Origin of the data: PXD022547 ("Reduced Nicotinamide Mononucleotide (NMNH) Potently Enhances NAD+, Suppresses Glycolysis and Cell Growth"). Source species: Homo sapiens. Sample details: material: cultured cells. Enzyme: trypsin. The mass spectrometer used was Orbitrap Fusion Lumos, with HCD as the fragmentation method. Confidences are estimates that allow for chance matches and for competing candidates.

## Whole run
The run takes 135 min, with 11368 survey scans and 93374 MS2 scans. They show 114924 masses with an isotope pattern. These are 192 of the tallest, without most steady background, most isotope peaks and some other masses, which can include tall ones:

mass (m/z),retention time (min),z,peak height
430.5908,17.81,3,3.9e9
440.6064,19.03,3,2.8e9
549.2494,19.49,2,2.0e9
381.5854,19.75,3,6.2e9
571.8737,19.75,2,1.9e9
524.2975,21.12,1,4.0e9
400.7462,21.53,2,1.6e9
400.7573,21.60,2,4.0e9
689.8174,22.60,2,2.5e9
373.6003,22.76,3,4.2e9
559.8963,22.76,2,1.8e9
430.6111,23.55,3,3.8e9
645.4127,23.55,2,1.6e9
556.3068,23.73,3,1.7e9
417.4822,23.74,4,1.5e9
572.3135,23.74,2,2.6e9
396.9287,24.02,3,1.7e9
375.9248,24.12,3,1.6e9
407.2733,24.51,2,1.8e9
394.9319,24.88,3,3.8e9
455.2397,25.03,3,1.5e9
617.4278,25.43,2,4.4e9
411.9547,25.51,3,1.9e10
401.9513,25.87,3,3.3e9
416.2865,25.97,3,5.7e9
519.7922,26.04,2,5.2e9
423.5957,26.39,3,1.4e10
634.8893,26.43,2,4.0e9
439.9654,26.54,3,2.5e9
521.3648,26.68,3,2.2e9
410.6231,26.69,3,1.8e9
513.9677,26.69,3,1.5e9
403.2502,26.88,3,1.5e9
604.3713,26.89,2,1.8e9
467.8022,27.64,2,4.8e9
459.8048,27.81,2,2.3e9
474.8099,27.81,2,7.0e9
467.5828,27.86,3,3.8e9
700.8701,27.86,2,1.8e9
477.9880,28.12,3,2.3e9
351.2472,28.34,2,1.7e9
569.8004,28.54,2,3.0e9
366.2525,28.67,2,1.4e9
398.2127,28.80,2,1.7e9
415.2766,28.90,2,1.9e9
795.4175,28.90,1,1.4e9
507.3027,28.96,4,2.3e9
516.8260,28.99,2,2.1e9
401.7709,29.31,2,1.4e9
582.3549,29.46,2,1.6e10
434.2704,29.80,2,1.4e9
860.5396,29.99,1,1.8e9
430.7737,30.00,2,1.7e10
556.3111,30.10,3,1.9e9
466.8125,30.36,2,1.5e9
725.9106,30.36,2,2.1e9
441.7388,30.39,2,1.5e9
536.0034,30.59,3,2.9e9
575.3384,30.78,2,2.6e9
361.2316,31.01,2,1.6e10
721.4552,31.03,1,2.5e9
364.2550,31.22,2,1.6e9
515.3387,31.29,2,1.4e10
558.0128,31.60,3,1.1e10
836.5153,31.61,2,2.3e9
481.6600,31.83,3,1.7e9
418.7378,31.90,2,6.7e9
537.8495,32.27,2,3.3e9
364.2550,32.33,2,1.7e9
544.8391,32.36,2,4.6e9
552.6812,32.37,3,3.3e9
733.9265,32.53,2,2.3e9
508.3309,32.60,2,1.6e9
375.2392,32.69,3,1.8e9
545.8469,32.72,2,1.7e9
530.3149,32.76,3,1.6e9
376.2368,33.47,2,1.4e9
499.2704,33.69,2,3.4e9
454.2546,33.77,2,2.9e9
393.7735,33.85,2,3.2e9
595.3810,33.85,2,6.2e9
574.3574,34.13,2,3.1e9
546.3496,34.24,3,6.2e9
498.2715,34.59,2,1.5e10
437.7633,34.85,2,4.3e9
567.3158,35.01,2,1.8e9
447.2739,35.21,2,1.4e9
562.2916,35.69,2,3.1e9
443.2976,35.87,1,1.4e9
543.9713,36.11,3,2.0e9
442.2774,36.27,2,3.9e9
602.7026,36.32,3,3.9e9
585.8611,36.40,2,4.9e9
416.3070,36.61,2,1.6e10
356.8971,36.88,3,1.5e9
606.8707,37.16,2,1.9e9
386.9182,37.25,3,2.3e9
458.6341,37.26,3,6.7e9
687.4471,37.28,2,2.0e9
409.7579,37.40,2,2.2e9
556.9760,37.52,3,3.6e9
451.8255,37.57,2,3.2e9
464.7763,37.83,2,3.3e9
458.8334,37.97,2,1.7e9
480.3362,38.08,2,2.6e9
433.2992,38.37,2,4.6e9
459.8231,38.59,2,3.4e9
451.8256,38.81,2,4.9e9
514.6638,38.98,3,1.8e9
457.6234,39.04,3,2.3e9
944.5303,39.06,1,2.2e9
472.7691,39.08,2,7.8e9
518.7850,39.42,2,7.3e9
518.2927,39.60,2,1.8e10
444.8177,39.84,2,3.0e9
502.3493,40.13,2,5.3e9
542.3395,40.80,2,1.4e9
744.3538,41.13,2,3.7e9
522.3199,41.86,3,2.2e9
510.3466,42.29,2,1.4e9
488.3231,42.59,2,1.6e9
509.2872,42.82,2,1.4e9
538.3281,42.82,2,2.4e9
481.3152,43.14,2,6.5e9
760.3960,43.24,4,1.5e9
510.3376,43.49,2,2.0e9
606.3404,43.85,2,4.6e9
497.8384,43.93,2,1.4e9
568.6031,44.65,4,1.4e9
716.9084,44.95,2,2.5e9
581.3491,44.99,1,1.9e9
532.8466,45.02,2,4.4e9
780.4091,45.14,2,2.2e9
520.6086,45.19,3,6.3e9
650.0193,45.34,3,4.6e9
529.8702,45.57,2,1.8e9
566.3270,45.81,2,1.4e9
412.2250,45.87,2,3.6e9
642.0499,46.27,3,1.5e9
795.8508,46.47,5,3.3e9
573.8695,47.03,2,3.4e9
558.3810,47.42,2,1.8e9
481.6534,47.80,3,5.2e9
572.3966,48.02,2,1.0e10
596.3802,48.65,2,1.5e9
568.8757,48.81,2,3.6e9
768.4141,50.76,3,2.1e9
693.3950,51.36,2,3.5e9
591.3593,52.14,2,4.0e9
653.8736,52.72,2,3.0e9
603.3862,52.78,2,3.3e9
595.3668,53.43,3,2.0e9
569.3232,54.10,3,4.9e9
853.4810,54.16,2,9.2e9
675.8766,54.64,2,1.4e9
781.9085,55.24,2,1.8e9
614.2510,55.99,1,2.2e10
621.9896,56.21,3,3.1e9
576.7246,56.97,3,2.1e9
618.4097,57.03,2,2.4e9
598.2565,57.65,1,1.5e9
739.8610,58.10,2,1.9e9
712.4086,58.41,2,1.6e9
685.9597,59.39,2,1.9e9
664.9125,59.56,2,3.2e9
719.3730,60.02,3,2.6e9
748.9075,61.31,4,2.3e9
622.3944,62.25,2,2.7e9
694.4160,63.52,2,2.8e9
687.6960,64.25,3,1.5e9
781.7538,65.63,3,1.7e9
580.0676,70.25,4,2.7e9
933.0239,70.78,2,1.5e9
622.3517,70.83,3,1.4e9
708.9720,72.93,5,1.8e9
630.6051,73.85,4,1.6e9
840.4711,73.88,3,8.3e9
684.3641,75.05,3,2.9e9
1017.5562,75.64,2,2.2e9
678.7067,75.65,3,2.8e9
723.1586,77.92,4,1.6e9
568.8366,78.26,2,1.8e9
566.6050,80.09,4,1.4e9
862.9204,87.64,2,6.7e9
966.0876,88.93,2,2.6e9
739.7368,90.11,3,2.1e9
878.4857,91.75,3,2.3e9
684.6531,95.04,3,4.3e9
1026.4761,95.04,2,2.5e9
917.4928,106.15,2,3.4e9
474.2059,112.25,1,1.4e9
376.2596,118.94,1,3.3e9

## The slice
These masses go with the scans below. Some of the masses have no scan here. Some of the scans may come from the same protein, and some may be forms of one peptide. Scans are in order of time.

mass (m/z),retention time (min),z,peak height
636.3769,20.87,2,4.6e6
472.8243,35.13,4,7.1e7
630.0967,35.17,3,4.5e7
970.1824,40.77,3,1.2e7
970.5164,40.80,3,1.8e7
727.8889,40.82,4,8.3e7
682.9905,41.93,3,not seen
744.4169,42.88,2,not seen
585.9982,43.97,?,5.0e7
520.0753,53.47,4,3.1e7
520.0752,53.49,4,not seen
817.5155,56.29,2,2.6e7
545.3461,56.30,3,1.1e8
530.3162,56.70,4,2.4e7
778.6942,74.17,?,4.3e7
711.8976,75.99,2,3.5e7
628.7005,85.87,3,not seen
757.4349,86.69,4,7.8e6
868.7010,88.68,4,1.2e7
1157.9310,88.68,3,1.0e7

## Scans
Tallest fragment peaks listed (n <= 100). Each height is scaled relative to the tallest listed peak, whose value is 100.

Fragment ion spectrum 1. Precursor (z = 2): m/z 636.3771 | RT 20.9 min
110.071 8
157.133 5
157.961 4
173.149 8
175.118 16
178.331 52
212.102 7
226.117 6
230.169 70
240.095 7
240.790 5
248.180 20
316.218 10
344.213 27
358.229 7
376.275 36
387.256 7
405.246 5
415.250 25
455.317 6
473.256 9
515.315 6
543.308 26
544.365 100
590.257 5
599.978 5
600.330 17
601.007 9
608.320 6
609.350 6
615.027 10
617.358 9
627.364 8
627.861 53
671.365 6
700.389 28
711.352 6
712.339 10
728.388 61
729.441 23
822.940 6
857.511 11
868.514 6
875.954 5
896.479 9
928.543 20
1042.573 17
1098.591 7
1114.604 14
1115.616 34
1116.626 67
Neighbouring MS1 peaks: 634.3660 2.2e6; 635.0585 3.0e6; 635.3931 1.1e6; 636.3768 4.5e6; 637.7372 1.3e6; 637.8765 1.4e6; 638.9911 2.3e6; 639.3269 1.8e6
Candidate: [TMT6plex]-NAQGQPAK[TMT6plex] (99%)
Ions assigned: 226.12 is internal QP, 230.17 is whole tag, 316.22 is a1+, 344.21 is b1+, 376.28 is y1+, 387.26 is a2+, 415.25 is b2+, 515.32 is a3+, 543.31 is b3+, 544.37 is y3+, 600.33 is b4+, 627.86 is parent-NH3++, 700.39 is a5+, 728.39 is b5+, 729.44 is y5+, 857.51 is y6+, 896.48 is b7+, 928.54 is y7+

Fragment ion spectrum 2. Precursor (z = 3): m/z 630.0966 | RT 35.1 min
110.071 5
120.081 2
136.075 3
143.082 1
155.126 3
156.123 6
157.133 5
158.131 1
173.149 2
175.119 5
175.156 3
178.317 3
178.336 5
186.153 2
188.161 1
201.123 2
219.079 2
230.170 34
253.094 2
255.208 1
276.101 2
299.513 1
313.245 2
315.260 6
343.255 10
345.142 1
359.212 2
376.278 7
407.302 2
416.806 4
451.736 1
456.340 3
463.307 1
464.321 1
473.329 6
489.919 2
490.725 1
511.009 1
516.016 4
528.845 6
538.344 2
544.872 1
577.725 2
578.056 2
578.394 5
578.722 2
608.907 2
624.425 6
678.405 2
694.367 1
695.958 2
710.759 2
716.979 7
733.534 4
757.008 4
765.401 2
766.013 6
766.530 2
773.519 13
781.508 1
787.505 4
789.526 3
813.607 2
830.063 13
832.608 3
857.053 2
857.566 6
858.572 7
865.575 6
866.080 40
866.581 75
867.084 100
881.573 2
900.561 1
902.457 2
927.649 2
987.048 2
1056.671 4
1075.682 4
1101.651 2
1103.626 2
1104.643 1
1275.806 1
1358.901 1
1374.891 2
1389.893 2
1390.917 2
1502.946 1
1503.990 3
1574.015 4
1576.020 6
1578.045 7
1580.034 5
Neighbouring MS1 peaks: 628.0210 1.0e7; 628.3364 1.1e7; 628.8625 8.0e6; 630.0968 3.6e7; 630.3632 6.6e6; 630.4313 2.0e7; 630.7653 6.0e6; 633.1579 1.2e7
Candidate: [TMT6plex]-IIK[TMT6plex]NEVK[TMT6plex]K[TMT6plex] (99%)
Ions assigned: 230.17 is whole tag, 315.26 is a1+, 343.26 is b1+, 376.28 is y1+, 407.30 is b3++, 416.81 is y3++, 456.34 is b2+, 464.32 is b4++, 516.02 is y7+++, 528.85 is b5++, 538.34 is y5++, 624.43 is parent-NH3+++, 716.98 is y6++, 733.53 is y2+, 757.01 is b7++, 773.52 is y7++, 813.61 is b3+, 832.61 is y3+, 927.65 is b4+, 1056.67 is b5+, 1075.68 is y5+

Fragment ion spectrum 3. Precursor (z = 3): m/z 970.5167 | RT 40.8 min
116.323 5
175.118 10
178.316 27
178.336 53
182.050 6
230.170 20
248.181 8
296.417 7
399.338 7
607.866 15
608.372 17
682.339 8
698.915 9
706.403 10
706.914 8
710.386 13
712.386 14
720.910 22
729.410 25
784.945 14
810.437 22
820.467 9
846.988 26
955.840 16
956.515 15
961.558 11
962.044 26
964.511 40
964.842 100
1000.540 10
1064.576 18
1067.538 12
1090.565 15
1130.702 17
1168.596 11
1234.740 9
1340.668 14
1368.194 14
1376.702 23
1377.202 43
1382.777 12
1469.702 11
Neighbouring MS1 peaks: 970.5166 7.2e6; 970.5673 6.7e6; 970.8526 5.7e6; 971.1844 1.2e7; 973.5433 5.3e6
Candidate: [TMT6plex]-VREDK[TMT6plex]QPEQATTSAQVAC[Carbamidomethyl]LYR as its M+1 isotope (99%)
Ions assigned: 175.12 is y1+, 230.17 is whole tag, 607.87 is b6++, 608.37 is b6++ isotope, 682.34 is y5+, 712.39 is b4-NH3+, 720.91 is b8++, 729.41 is b4+, 784.95 is b9++, 820.47 is b10++, 956.52 is b13-NH3++, 964.51 is parent-NH3+++, 964.84 is parent-NH3+++ isotope, 1000.54 is b14++, 1064.58 is b15++, 1067.54 is y9+, 1090.57 is y17++, 1168.60 is y10+, 1340.67 is y12+

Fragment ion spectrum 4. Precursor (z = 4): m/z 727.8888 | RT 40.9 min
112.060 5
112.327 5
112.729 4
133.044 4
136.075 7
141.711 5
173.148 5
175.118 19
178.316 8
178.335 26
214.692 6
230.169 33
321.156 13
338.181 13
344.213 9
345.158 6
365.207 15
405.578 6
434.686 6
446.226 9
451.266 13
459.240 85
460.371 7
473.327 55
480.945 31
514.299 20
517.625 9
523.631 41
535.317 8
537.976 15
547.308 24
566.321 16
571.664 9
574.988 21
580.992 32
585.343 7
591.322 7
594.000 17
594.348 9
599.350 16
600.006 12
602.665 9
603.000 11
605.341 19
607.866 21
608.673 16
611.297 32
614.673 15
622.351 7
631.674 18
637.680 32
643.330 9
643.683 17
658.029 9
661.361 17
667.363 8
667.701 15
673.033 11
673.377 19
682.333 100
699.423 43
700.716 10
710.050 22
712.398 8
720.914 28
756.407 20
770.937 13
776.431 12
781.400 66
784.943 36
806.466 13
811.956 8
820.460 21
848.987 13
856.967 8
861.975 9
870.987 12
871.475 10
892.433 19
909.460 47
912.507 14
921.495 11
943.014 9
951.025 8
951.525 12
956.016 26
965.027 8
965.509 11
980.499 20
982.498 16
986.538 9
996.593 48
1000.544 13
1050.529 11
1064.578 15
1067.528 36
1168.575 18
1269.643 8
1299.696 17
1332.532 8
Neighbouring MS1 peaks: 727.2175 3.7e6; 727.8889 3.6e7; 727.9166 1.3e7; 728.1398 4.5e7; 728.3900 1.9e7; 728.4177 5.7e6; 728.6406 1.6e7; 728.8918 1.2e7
Candidate: [TMT6plex]-VREDK[TMT6plex]QPEQATTSAQVAC[Carbamidomethyl]LYR (99%)
Ions assigned: 133.04 is Imm-C(cam), 136.08 is Imm-Y, 175.12 is y1+, 230.17 is whole tag, 321.16 is y2-NH3+, 338.18 is y2+, 345.16 is internal AC[Carbamidomethyl]L, 365.21 is b4++, 405.58 is b6+++, 451.27 is y3+, 480.95 is b8+++, 523.63 is b9+++, 535.32 is b5-NH3++, 547.31 is b10+++, 580.99 is b11+++, 599.35 is b6-NH3++, 607.87 is b6++, 611.30 is y4+, 614.67 is b12+++, 643.68 is b13+++, 667.36 is b14+++, 667.70 is b14+++ isotope, 682.33 is y5+, 710.05 is b15+++, 712.40 is b8-NH3++, 720.91 is b8++, 776.43 is b9-NH3++, 781.40 is y6+, 784.94 is b9++, 811.96 is b10-NH3++, 820.46 is b10++, 861.98 is b11-H2O++, 870.99 is b11++, 892.43 is y7-NH3+, 909.46 is y7+, 912.51 is b12-H2O++, 956.02 is b13-H2O++, 965.03 is b13++, 980.50 is y8+, 1000.54 is b14++, 1064.58 is b15++, 1067.53 is y9+, 1168.58 is y10+
Another precursor seems to contribute: [TMT6plex]-NDPSLPEPK[TMT6plex] [z=2] - 459.24 is b2+, 473.33 is y2+, 699.42 is y4+, 756.41 is b5+, 982.50 is b7+, 996.59 is y7+

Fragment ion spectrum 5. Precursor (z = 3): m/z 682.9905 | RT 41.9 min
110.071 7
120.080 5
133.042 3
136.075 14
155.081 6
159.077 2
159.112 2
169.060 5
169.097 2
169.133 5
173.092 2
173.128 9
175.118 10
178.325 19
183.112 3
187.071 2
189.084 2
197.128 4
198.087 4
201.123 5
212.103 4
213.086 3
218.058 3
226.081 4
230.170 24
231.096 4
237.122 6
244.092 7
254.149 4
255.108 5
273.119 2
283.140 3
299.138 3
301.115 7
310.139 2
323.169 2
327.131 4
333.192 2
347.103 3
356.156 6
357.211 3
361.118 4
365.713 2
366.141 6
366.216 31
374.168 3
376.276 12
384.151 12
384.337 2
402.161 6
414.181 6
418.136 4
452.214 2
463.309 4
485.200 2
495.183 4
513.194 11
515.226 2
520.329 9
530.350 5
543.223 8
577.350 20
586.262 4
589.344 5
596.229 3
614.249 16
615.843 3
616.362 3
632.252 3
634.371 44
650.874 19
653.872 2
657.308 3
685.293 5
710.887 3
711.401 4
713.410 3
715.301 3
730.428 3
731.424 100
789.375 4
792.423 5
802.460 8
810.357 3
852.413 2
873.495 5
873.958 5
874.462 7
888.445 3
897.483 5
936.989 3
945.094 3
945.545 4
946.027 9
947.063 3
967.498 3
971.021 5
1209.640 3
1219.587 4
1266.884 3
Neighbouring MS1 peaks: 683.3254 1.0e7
Candidate: [Acetyl]-SGGGTETPVGC[Carbamidomethyl]EAAPGGGSK[TMT6plex] (99%)
Ions assigned: 133.04 is Imm-C(cam), 155.08 is internal PG, 159.08 is a2+, 169.06 is b2-H2O+, 169.10 is internal AP, 169.13 is internal PV-CO, 187.07 is b2+, 197.13 is internal PV, 212.10 is internal PGG, 213.09 is internal TE-H2O, 218.06 is internal GC[Carbamidomethyl], 226.08 is b3-H2O+, 230.17 is whole tag, 231.10 is internal TE, 244.09 is b3+, 254.15 is internal PVG, 273.12 is a4+, 283.14 is internal APGG, 301.12 is b4+, 347.10 is internal GC[Carbamidomethyl]E, 356.16 is internal PGGGS, 357.21 is y6-H2O++, 361.12 is internal C[Carbamidomethyl]EA, 366.22 is y6++, 374.17 is a5+, 376.28 is y1+, 384.15 is b5-H2O+, 402.16 is b5+, 414.18 is internal PVGC[Carbamidomethyl], 418.14 is internal GC[Carbamidomethyl]EA, 463.31 is y2+, 513.19 is b6-H2O+, 520.33 is y3+, 543.22 is internal PVGC[Carbamidomethyl]E, 577.35 is y4+, 616.36 is y5-H2O+, 632.25 is b7+, 634.37 is y5+, 713.41 is y6-H2O+, 731.42 is y6+, 802.46 is y7+, 810.36 is b9-H2O+, 873.50 is y8+, 1219.59 is y11+

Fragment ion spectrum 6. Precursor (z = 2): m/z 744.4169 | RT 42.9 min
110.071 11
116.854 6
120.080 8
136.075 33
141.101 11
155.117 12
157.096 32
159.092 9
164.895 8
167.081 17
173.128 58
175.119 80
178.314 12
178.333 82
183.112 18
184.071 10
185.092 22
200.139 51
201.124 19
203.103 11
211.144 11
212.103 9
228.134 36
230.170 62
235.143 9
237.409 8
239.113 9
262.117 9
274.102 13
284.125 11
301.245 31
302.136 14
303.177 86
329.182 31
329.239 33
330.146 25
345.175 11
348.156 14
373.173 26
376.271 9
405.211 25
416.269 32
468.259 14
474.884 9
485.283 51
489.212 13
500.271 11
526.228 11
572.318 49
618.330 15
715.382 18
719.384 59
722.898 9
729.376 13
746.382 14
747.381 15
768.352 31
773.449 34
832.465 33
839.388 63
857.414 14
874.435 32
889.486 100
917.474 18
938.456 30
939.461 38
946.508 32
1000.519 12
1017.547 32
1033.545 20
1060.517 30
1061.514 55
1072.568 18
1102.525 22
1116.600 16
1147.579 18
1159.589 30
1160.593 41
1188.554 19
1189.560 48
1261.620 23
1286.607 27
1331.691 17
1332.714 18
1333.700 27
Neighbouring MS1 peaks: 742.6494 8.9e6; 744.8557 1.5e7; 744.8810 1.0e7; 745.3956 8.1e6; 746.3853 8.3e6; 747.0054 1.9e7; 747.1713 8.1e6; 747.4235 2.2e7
Candidate: [TMT6plex]-VSPSDTTPLVSR (90%)
Ions assigned: 175.12 is y1+, 230.17 is whole tag, 301.25 is a1+, 329.24 is b1+, 416.27 is b2+, 715.38 is b5+, 773.45 is y7+, 889.49 is a7+, 917.47 is b7+, 1072.57 is y10+, 1159.59 is y11+, 1160.59 is y11+ isotope

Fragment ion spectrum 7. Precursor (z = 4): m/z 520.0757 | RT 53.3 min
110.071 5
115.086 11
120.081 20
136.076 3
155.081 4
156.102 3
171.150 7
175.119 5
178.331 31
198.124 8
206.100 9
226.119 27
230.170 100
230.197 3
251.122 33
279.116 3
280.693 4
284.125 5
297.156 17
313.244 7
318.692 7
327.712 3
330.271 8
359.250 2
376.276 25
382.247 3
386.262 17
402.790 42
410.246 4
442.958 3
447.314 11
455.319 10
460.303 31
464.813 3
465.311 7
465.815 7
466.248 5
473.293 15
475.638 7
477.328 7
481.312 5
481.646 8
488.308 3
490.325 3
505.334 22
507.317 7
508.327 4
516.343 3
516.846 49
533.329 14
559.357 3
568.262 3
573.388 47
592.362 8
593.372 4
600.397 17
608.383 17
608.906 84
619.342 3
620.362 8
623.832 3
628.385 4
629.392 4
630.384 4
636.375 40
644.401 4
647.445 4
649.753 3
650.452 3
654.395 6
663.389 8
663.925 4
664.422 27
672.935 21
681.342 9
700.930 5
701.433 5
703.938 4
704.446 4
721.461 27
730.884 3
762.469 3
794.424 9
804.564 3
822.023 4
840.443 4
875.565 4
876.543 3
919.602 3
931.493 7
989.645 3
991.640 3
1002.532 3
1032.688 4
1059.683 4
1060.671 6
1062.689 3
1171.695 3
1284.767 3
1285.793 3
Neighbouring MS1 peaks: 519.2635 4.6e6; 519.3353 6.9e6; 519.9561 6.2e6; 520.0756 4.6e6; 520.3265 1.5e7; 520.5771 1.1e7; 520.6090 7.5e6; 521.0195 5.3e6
Candidate: MFK[TMT6plex]PQALLDK[TMT6plex]AK[TMT6plex] (99%)
Ions assigned: 120.08 is Imm-F, 198.12 is internal PQ-CO, 226.12 is internal PQ, 230.17 is whole tag, 251.12 is a2+, 279.12 is b2+, 297.16 is internal PQA, 318.69 is b3++, 359.25 is y1-NH3+, 376.28 is y1+, 402.79 is y3++, 447.31 is y2+, 455.32 is internal K[TMT6plex]P, 460.30 is y4++, 473.29 is internal DK[TMT6plex], 481.31 is y9+++, 481.65 is y9+++ isotope, 505.33 is internal FK[TMT6plex], 508.33 is y5-NH3++, 516.85 is y5++, 573.39 is y6++, 600.40 is y10+++, 608.38 is a3+, 608.91 is y7++, 619.34 is b3-NH3+, 636.38 is b3+, 663.93 is y8-H2O++, 664.42 is y8-NH3++, 672.94 is y8++, 721.46 is y9++, 919.60 is y4+, 1032.69 is y5+

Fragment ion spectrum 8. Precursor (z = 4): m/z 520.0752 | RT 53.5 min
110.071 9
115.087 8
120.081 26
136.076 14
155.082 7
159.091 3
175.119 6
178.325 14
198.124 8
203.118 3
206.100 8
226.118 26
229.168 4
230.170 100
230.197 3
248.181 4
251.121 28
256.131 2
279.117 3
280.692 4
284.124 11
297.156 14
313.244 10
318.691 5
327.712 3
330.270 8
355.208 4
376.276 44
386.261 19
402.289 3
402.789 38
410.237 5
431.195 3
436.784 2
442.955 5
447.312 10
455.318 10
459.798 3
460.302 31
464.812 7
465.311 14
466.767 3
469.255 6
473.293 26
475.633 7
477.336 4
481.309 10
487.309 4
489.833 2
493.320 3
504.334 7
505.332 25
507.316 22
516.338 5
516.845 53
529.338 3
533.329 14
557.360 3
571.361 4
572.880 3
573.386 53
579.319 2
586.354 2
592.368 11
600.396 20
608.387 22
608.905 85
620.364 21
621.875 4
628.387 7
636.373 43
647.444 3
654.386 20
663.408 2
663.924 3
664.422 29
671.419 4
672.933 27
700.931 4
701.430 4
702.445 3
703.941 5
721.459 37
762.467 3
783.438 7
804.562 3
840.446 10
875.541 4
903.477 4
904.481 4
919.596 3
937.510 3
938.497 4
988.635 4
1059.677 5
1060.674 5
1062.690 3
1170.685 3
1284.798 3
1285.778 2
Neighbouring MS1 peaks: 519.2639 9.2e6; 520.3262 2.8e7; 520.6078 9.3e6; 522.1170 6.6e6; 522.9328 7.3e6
Same precursor as scan 7 and at about the same time. Recurring here: scan 7's y4++, y5++, y6++, y7++, y8++, y9++, y9+++ and y10+++.
Candidate: MFK[TMT6plex]PQALLDK[TMT6plex]AK[TMT6plex] (99%)
Ions assigned: 120.08 is Imm-F, 198.12 is internal PQ-CO, 226.12 is internal PQ, 230.17 is whole tag, 251.12 is a2+, 279.12 is b2+, 297.16 is internal PQA, 318.69 is b3++, 376.28 is y1+, 402.79 is y3++, 410.24 is internal PQAL, 447.31 is y2+, 455.32 is internal K[TMT6plex]P, 460.30 is y4++, 466.77 is b6++, 473.29 is internal DK[TMT6plex], 477.34 is internal FK[TMT6plex]-CO, 481.31 is y9+++, 505.33 is internal FK[TMT6plex], 516.85 is y5++, 573.39 is y6++, 600.40 is y10+++, 608.91 is y7++, 636.37 is b3+, 663.92 is y8-H2O++, 664.42 is y8-NH3++, 672.93 is y8++, 721.46 is y9++, 804.56 is y3+, 919.60 is y4+

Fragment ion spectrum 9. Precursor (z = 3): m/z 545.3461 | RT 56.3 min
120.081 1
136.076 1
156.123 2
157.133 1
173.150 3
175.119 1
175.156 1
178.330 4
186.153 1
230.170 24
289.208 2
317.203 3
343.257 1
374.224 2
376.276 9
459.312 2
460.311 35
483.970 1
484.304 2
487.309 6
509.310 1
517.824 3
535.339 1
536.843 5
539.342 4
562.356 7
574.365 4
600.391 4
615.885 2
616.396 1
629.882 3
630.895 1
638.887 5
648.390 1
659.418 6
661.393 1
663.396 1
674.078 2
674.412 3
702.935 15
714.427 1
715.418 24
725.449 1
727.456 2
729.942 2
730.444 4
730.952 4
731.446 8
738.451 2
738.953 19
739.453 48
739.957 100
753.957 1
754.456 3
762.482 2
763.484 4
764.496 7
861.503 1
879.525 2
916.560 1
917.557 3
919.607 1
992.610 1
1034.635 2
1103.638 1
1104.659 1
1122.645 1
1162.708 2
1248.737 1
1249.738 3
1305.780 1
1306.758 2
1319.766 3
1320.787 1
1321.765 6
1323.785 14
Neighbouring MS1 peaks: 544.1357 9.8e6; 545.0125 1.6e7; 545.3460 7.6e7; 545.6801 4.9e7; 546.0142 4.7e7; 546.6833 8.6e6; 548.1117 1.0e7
Candidate: [TMT6plex]-SGLLDK[TMT6plex]WK[TMT6plex] (99%)
Ions assigned: 230.17 is whole tag, 289.21 is a1+, 317.20 is b1+, 374.22 is b2+, 376.28 is y1+, 459.31 is a3+, 460.31 is y3++, 487.31 is b3+, 509.31 is y4-NH3++, 517.82 is y4++, 536.84 is b6++, 539.34 is parent-H2O+++, 562.36 is y2+, 574.37 is y5++, 600.39 is b4+, 629.88 is b7++, 659.42 is y7++, 715.42 is b5+, 919.61 is y3+, 1034.64 is y4+

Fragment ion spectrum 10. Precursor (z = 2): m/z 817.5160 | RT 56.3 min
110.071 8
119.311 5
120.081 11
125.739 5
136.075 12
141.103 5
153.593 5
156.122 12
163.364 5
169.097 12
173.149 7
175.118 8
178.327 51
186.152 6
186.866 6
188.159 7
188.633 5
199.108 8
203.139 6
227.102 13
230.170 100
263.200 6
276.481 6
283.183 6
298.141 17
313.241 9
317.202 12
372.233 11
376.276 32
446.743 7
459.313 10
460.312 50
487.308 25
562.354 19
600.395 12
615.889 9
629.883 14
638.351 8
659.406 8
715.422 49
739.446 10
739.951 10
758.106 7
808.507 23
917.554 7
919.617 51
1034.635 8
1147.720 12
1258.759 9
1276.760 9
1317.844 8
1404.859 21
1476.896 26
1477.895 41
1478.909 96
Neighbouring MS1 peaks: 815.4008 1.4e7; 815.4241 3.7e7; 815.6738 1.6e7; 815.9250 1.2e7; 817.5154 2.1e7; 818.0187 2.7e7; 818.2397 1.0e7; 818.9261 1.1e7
Same neutral mass as scan 9, at another charge and at about the same time. Recurring here: that scan's b3+, b4+, b5+, b7++, y1+, y2+, y3+ and y4+.
Candidate: [TMT6plex]-SGLLDK[TMT6plex]WK[TMT6plex] (99%)
Ions assigned: 230.17 is whole tag, 317.20 is b1+, 376.28 is y1+, 459.31 is a3+, 487.31 is b3+, 562.35 is y2+, 600.40 is b4+, 629.88 is b7++, 715.42 is b5+, 808.51 is parent-H2O++, 919.62 is y3+, 1034.64 is y4+, 1147.72 is y5+, 1258.76 is b7+, 1317.84 is y7+

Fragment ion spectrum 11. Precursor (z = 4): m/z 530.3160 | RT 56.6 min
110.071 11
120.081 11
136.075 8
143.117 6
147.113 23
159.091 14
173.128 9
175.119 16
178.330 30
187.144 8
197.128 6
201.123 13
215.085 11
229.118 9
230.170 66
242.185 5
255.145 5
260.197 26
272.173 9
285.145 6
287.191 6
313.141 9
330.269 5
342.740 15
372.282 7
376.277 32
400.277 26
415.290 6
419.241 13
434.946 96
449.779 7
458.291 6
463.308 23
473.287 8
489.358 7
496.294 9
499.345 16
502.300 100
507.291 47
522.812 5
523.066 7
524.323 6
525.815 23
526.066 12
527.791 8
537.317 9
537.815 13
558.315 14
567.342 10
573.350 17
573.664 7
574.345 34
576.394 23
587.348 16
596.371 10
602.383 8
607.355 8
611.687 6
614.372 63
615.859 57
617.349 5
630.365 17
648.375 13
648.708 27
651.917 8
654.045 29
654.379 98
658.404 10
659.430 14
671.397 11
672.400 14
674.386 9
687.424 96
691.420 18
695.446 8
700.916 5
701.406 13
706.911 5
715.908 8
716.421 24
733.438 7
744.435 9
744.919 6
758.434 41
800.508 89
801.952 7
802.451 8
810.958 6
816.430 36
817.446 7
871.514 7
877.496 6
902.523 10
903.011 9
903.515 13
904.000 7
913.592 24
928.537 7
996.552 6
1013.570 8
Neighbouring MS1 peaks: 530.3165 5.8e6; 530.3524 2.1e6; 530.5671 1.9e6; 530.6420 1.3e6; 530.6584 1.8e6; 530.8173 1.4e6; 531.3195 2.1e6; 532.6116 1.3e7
Candidate: [TMT6plex]-GLVDSDK[TMT6plex]GISLRFPR (99%)
Ions assigned: 120.08 is Imm-F, 175.12 is y1+, 230.17 is whole tag, 255.15 is y2-NH3+, 272.17 is y2+, 287.19 is b1+, 372.28 is a2+, 400.28 is b2+, 419.24 is y3+, 434.95 is y9+++, 473.29 is y8++, 499.35 is b3+, 502.30 is y11+++, 525.82 is parent-H2O++++, 526.07 is parent-NH3++++, 558.32 is y4-NH3+, 567.34 is b12+++, 573.66 is y13+++, 587.35 is b7++, 614.37 is b4+, 615.86 is b8++, 617.35 is internal SDK[TMT6plex]G, 651.92 is y9++, 671.40 is y5-NH3+, 672.40 is b9++, 700.92 is y10-NH3++, 701.41 is b5+, 706.91 is b10-H2O++, 744.44 is y11-NH3++, 758.43 is y6-NH3+, 801.95 is y12-NH3++, 802.45 is y12-NH3++ isotope, 816.43 is b6+, 871.51 is y7-NH3+, 928.54 is y8-NH3+

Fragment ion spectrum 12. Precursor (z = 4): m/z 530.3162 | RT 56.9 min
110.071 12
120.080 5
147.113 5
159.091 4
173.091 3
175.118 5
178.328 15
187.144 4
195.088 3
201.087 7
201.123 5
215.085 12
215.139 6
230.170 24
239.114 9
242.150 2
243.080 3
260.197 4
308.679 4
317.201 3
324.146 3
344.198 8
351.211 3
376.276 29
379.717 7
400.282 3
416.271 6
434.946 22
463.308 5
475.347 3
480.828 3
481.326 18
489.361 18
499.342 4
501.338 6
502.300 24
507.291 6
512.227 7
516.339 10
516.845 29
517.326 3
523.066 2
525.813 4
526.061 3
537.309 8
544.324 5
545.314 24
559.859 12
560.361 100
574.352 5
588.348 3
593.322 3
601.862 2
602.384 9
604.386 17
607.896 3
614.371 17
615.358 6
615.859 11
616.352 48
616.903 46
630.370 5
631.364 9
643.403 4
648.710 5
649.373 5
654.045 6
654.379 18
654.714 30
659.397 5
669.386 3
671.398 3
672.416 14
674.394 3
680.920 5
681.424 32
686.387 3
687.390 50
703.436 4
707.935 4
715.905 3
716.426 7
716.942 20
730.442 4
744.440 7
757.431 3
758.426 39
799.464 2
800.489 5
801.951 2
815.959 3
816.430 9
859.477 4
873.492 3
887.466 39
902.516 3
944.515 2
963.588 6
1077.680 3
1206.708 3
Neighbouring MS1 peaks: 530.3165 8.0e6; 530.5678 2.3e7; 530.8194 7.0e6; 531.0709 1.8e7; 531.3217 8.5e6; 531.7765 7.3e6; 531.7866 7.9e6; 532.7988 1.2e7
Same precursor as scan 11 and at about the same time. Shared peaks include scan 11's b2+, b3+, b4+, b6+, b8++, y1+, y9+++ and y11+++.
Candidate: [TMT6plex]-GLVDSDK[TMT6plex]GISLRFPR (98%)
Ions assigned: 120.08 is Imm-F, 175.12 is y1+, 230.17 is whole tag, 379.72 is y6-NH3++, 400.28 is b2+, 434.95 is y9+++, 481.33 is b3-H2O+, 499.34 is b3+, 502.30 is y11+++, 525.81 is parent-H2O++++, 526.06 is parent-NH3++++, 614.37 is b4+, 615.86 is b8++, 616.35 is b13+++, 643.40 is y9-NH3++, 648.71 is b14+++, 671.40 is y5-NH3+, 715.91 is b10++, 744.44 is y11-NH3++, 758.43 is y6-NH3+, 801.95 is y12-NH3++, 816.43 is b6+
Another precursor seems to contribute: [TMT6plex]-SVEAAAELSAK[TMT6plex]DLK[TMT6plex] [z=4] - 376.28 is y1+, 416.27 is b2+, 489.36 is y2+, 545.31 is b3+, 604.39 is y3+, 687.39 is b5+, 887.47 is b7+

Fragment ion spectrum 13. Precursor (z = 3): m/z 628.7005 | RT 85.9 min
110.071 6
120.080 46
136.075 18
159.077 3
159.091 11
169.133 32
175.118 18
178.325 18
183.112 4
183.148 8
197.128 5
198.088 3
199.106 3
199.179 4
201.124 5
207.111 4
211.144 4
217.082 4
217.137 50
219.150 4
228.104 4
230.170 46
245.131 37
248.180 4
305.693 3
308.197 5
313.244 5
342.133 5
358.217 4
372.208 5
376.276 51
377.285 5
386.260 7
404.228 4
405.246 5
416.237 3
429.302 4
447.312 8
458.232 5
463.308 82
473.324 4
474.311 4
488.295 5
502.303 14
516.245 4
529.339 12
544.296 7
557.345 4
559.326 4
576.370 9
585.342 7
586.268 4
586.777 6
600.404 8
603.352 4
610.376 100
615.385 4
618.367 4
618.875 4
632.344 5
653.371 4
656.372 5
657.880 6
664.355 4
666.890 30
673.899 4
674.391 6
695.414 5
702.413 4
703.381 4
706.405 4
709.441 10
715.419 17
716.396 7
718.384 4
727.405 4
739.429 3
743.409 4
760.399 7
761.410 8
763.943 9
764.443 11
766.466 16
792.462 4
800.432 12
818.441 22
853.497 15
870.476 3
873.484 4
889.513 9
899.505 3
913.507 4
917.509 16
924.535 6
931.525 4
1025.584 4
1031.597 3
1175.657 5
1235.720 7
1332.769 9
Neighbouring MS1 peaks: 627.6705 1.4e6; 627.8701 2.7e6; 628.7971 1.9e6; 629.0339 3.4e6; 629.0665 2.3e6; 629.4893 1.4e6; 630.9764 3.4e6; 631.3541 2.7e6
Candidate: LMLPPPPLTASGVFSK[TMT6plex] (99%)
Ions assigned: 120.08 is Imm-F, 159.08 is internal AS, 183.15 is internal LP-CO, 211.14 is internal LP, 217.14 is a2+, 230.17 is whole tag, 245.13 is b2+, 305.69 is y3++, 308.20 is internal LPP, 358.22 is b3+, 376.28 is y1+, 463.31 is y2+, 502.30 is internal PPPPL, 603.35 is internal PPPPLT, 610.38 is y3+, 618.37 is y10++, 657.88 is y11-H2O++, 666.89 is y11++, 706.41 is y12-H2O++, 709.44 is y4+, 715.42 is y12++, 763.94 is y13++, 764.44 is y13++ isotope, 766.47 is y5+, 853.50 is y6+, 924.54 is y7+, 1025.58 is y8+, 1031.60 is b10+, 1175.66 is b12+, 1235.72 is y10+, 1332.77 is y11+

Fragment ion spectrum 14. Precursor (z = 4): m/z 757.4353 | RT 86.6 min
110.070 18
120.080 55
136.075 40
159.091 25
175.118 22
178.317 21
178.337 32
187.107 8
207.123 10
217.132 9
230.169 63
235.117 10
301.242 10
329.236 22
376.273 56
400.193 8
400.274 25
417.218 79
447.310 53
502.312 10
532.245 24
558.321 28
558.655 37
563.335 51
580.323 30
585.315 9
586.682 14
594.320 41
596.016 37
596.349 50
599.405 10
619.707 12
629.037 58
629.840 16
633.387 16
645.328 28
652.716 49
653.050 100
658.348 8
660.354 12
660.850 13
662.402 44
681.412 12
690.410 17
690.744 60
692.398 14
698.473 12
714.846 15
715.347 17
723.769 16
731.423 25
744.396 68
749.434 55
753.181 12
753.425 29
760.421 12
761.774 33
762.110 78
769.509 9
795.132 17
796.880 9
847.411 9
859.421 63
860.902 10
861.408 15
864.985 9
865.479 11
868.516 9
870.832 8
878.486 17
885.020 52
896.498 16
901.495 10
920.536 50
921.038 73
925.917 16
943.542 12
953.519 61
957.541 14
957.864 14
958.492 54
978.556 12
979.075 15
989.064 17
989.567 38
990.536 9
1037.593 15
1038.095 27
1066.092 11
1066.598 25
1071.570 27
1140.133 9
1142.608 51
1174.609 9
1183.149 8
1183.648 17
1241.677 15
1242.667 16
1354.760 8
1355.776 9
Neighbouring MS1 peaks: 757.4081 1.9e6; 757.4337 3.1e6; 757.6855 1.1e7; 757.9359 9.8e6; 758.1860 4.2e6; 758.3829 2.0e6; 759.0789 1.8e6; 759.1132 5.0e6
Candidate: [TMT6plex]-VAYVSFGPHAGK[TMT6plex]LVAIVDVIDQNR (99%)
Ions assigned: 110.07 is Imm-H, 120.08 is Imm-F, 136.08 is Imm-Y, 175.12 is y1+, 187.11 is internal VS, 207.12 is internal PH-CO, 230.17 is whole tag, 235.12 is internal PH, 301.24 is a1+, 329.24 is b1+, 400.19 is y3-NH3+, 400.27 is b2+, 417.22 is y3+, 532.25 is y4+, 558.32 is b12+++, 558.66 is b12+++ isotope, 563.34 is b3+, 585.32 is b9-H2O++, 594.32 is b9++, 596.02 is b13+++, 596.35 is b13+++ isotope, 599.41 is internal AGK[TMT6plex]L, 629.04 is b14+++, 629.84 is b10++, 645.33 is y5+, 652.72 is b15+++, 653.05 is b15+++ isotope, 658.35 is b11++, 662.40 is b4+, 690.41 is b16+++, 731.42 is b5-H2O+, 744.40 is y6+, 749.43 is b5+, 761.77 is b18+++, 762.11 is b18+++ isotope, 859.42 is y7+, 870.83 is b21+++, 878.49 is b6-H2O+, 885.02 is y14++, 896.50 is b6+, 920.54 is y15++, 921.04 is y15++ isotope, 953.52 is b7+, 958.49 is y8+, 989.06 is y16++, 989.57 is y16++ isotope, 1037.59 is y17++, 1038.10 is y17++ isotope, 1071.57 is y9+, 1142.61 is y10+, 1183.15 is y20++, 1183.65 is y20++ isotope, 1241.68 is y11+, 1354.76 is y12+, 1355.78 is y12+ isotope

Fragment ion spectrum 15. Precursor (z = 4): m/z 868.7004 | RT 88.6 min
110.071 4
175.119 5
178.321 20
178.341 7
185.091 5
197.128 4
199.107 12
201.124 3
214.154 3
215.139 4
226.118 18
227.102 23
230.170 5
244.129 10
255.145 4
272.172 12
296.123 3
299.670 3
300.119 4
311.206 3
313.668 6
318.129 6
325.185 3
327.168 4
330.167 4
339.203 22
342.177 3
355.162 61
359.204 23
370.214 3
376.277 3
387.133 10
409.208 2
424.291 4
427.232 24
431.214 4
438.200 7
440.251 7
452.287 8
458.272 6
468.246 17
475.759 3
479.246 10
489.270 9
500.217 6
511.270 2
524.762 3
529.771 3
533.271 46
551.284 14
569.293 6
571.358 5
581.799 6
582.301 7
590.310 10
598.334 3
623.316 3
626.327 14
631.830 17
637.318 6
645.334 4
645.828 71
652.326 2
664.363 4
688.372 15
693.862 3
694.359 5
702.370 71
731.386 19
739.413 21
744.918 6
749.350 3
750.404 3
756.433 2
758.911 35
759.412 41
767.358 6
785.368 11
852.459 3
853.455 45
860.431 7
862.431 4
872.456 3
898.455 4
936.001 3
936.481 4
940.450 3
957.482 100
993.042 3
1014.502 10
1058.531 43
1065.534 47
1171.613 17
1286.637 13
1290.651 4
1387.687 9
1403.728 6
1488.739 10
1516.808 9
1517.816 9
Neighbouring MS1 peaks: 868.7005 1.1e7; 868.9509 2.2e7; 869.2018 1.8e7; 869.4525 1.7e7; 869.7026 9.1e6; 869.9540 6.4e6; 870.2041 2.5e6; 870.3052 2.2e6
Candidate: [TMT6plex]-MQHLNPDPQLIPEQITTDITPEC[Carbamidomethyl]LVSPR (99%)
Ions assigned: 110.07 is Imm-H, 175.12 is y1+, 185.09 is internal SP, 197.13 is internal IT-H2O, 199.11 is internal TP, 215.14 is internal IT, 226.12 is internal PQ, 227.10 is internal PE, 230.17 is whole tag, 255.15 is y2-NH3+, 272.17 is y2+, 300.12 is internal TTD-H2O, 313.67 is b3++, 318.13 is internal TTD, 325.19 is internal LNP, 330.17 is internal TDI, 339.20 is internal PQL, 342.18 is y3-NH3+, 355.16 is internal PEQ, 359.20 is y3+, 370.21 is b4++, 387.13 is internal PEC[Carbamidomethyl], 427.23 is b5++, 431.21 is internal ITTD, 438.20 is internal PDPQ, 452.29 is internal PQLI, 458.27 is y4+, 468.25 is internal IPEQ, 475.76 is b6++, 479.25 is y8++, 489.27 is b2+, 500.22 is internal PEC[Carbamidomethyl]L, 524.76 is b7-NH3++, 529.77 is y9++, 533.27 is b7++, 551.28 is internal PDPQL, 569.29 is internal PEQIT, 571.36 is y5+, 581.80 is b8++, 582.30 is b8++ isotope, 598.33 is a3+, 626.33 is b3+, 637.32 is b9-NH3++, 645.83 is b9++, 664.36 is internal PDPQLI, 693.86 is b10-NH3++, 694.36 is b10-NH3++ isotope, 702.37 is b10++, 731.39 is y6+, 739.41 is b4+, 750.40 is b11-NH3++, 758.91 is b11++, 759.41 is b11++ isotope, 853.46 is b5+, 860.43 is y7+, 940.45 is y8-NH3+, 957.48 is y8+, 1058.53 is y9+, 1065.53 is b7+, 1171.61 is y10+, 1286.64 is y11+, 1290.65 is b9+, 1387.69 is y12+, 1403.73 is b10+, 1488.74 is y13+, 1516.81 is b11+, 1517.82 is b11+ isotope

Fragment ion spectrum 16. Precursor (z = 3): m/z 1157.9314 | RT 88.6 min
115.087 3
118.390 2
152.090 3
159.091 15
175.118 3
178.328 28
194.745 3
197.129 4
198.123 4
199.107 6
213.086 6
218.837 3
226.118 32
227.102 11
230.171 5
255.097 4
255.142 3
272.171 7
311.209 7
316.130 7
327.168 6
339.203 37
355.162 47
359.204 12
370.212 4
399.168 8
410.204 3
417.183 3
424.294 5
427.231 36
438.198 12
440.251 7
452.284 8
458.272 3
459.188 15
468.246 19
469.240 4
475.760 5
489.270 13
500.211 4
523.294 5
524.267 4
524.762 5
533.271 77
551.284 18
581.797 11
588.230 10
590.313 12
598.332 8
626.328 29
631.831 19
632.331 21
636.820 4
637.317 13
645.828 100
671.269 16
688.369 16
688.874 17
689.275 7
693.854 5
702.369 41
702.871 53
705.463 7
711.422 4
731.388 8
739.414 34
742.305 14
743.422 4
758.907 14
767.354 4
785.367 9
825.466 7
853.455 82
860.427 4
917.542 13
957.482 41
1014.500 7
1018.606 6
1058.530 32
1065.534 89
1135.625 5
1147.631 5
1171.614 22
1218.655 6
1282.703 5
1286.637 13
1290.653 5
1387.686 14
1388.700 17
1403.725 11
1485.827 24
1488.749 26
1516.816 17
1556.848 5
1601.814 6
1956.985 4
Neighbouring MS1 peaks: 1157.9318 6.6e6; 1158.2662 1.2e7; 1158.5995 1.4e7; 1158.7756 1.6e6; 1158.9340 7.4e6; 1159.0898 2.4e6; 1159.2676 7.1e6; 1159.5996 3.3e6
The same neutral mass as scan 15, in a different charge state and at about the same time. Recurring here: that scan's y6+, y7+, y8+, y9+, y10+, y11+, y12+ and y13+.
Candidate: [TMT6plex]-MQHLNPDPQLIPEQITTDITPEC[Carbamidomethyl]LVSPR (99%)
Ions assigned: 175.12 is y1+, 198.12 is internal PQ-CO, 199.11 is internal TP, 213.09 is internal PD, 226.12 is internal PQ, 227.10 is internal PE, 230.17 is whole tag, 255.14 is y2-NH3+, 272.17 is y2+, 339.20 is internal PQL, 355.16 is internal PEQ, 359.20 is y3+, 370.21 is b4++, 427.23 is b5++, 438.20 is internal PDPQ, 452.28 is internal PQLI, 458.27 is y4+, 468.25 is internal IPEQ, 475.76 is b6++, 489.27 is b2+, 524.27 is b7-H2O++, 524.76 is b7-NH3++, 533.27 is b7++, 551.28 is internal PDPQL, 581.80 is b8++, 598.33 is a3+, 626.33 is b3+, 636.82 is b9-H2O++, 637.32 is b9-NH3++, 645.83 is b9++, 693.85 is b10-NH3++, 702.37 is b10++, 702.87 is b10++ isotope, 711.42 is a4+, 731.39 is y6+, 739.41 is b4+, 758.91 is b11++, 825.47 is a5+, 853.46 is b5+, 860.43 is y7+, 957.48 is y8+, 1058.53 is y9+, 1065.53 is b7+, 1171.61 is y10+, 1286.64 is y11+, 1290.65 is b9+, 1387.69 is y12+, 1388.70 is y12+ isotope, 1403.73 is b10+, 1488.75 is y13+, 1516.82 is b11+, 1601.81 is y14+

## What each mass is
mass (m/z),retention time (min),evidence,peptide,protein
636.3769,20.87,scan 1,[TMT6plex]-NAQGQPAK[TMT6plex],CHD8
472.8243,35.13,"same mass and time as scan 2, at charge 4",[TMT6plex]-IIK[TMT6plex]NEVK[TMT6plex]K[TMT6plex],RPL14
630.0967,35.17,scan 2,[TMT6plex]-IIK[TMT6plex]NEVK[TMT6plex]K[TMT6plex],RPL14
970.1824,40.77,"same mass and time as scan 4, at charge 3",[TMT6plex]-VREDK[TMT6plex]QPEQATTSAQVAC[Carbamidomethyl]LYR,LIG1
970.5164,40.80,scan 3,[TMT6plex]-VREDK[TMT6plex]QPEQATTSAQVAC[Carbamidomethyl]LYR as its M+1 isotope,LIG1
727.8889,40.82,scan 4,[TMT6plex]-VREDK[TMT6plex]QPEQATTSAQVAC[Carbamidomethyl]LYR,LIG1
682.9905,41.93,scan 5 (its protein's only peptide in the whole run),[Acetyl]-SGGGTETPVGC[Carbamidomethyl]EAAPGGGSK[TMT6plex],BLOC1S5 (rests on one peptide)
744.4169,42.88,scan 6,[TMT6plex]-VSPSDTTPLVSR,CHD8
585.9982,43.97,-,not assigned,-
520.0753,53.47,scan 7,MFK[TMT6plex]PQALLDK[TMT6plex]AK[TMT6plex],FERMT2
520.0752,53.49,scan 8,MFK[TMT6plex]PQALLDK[TMT6plex]AK[TMT6plex],FERMT2
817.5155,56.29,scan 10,[TMT6plex]-SGLLDK[TMT6plex]WK[TMT6plex],SPCS2
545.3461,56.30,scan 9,[TMT6plex]-SGLLDK[TMT6plex]WK[TMT6plex],SPCS2
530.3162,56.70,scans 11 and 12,[TMT6plex]-GLVDSDK[TMT6plex]GISLRFPR,LIG1
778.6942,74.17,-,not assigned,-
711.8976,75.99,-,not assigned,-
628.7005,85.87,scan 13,LMLPPPPLTASGVFSK[TMT6plex],LIG1
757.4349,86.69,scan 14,[TMT6plex]-VAYVSFGPHAGK[TMT6plex]LVAIVDVIDQNR,RPL14
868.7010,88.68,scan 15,[TMT6plex]-MQHLNPDPQLIPEQITTDITPEC[Carbamidomethyl]LVSPR,FERMT2
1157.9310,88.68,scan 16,[TMT6plex]-MQHLNPDPQLIPEQITTDITPEC[Carbamidomethyl]LVSPR,FERMT2

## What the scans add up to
- Scans 1 and 6: 2 peptides of Chromodomain-helicase-DNA-binding protein 8 (CHD8, Q9HCK8). These scans cover residues 329-336 and 2045-2056 of its 2581 residues.
- Scans 2 and 14: 2 peptides of Large ribosomal subunit protein eL14 (RPL14, P50914). These scans cover residues 12-35 and 122-129 of its 215 residues.
- Scans 3, 4, 11, 12 and 13: 3 peptides of DNA ligase 1 (LIG1, P18858). These scans cover residues 392-407, 860-874 and 878-898 of its 919 residues.
- Scans 7, 8, 15 and 16: 2 peptides of Fermitin family homolog 2 (FERMT2, Q96AC1). These scans cover residues 236-247 and 498-525 of its 680 residues.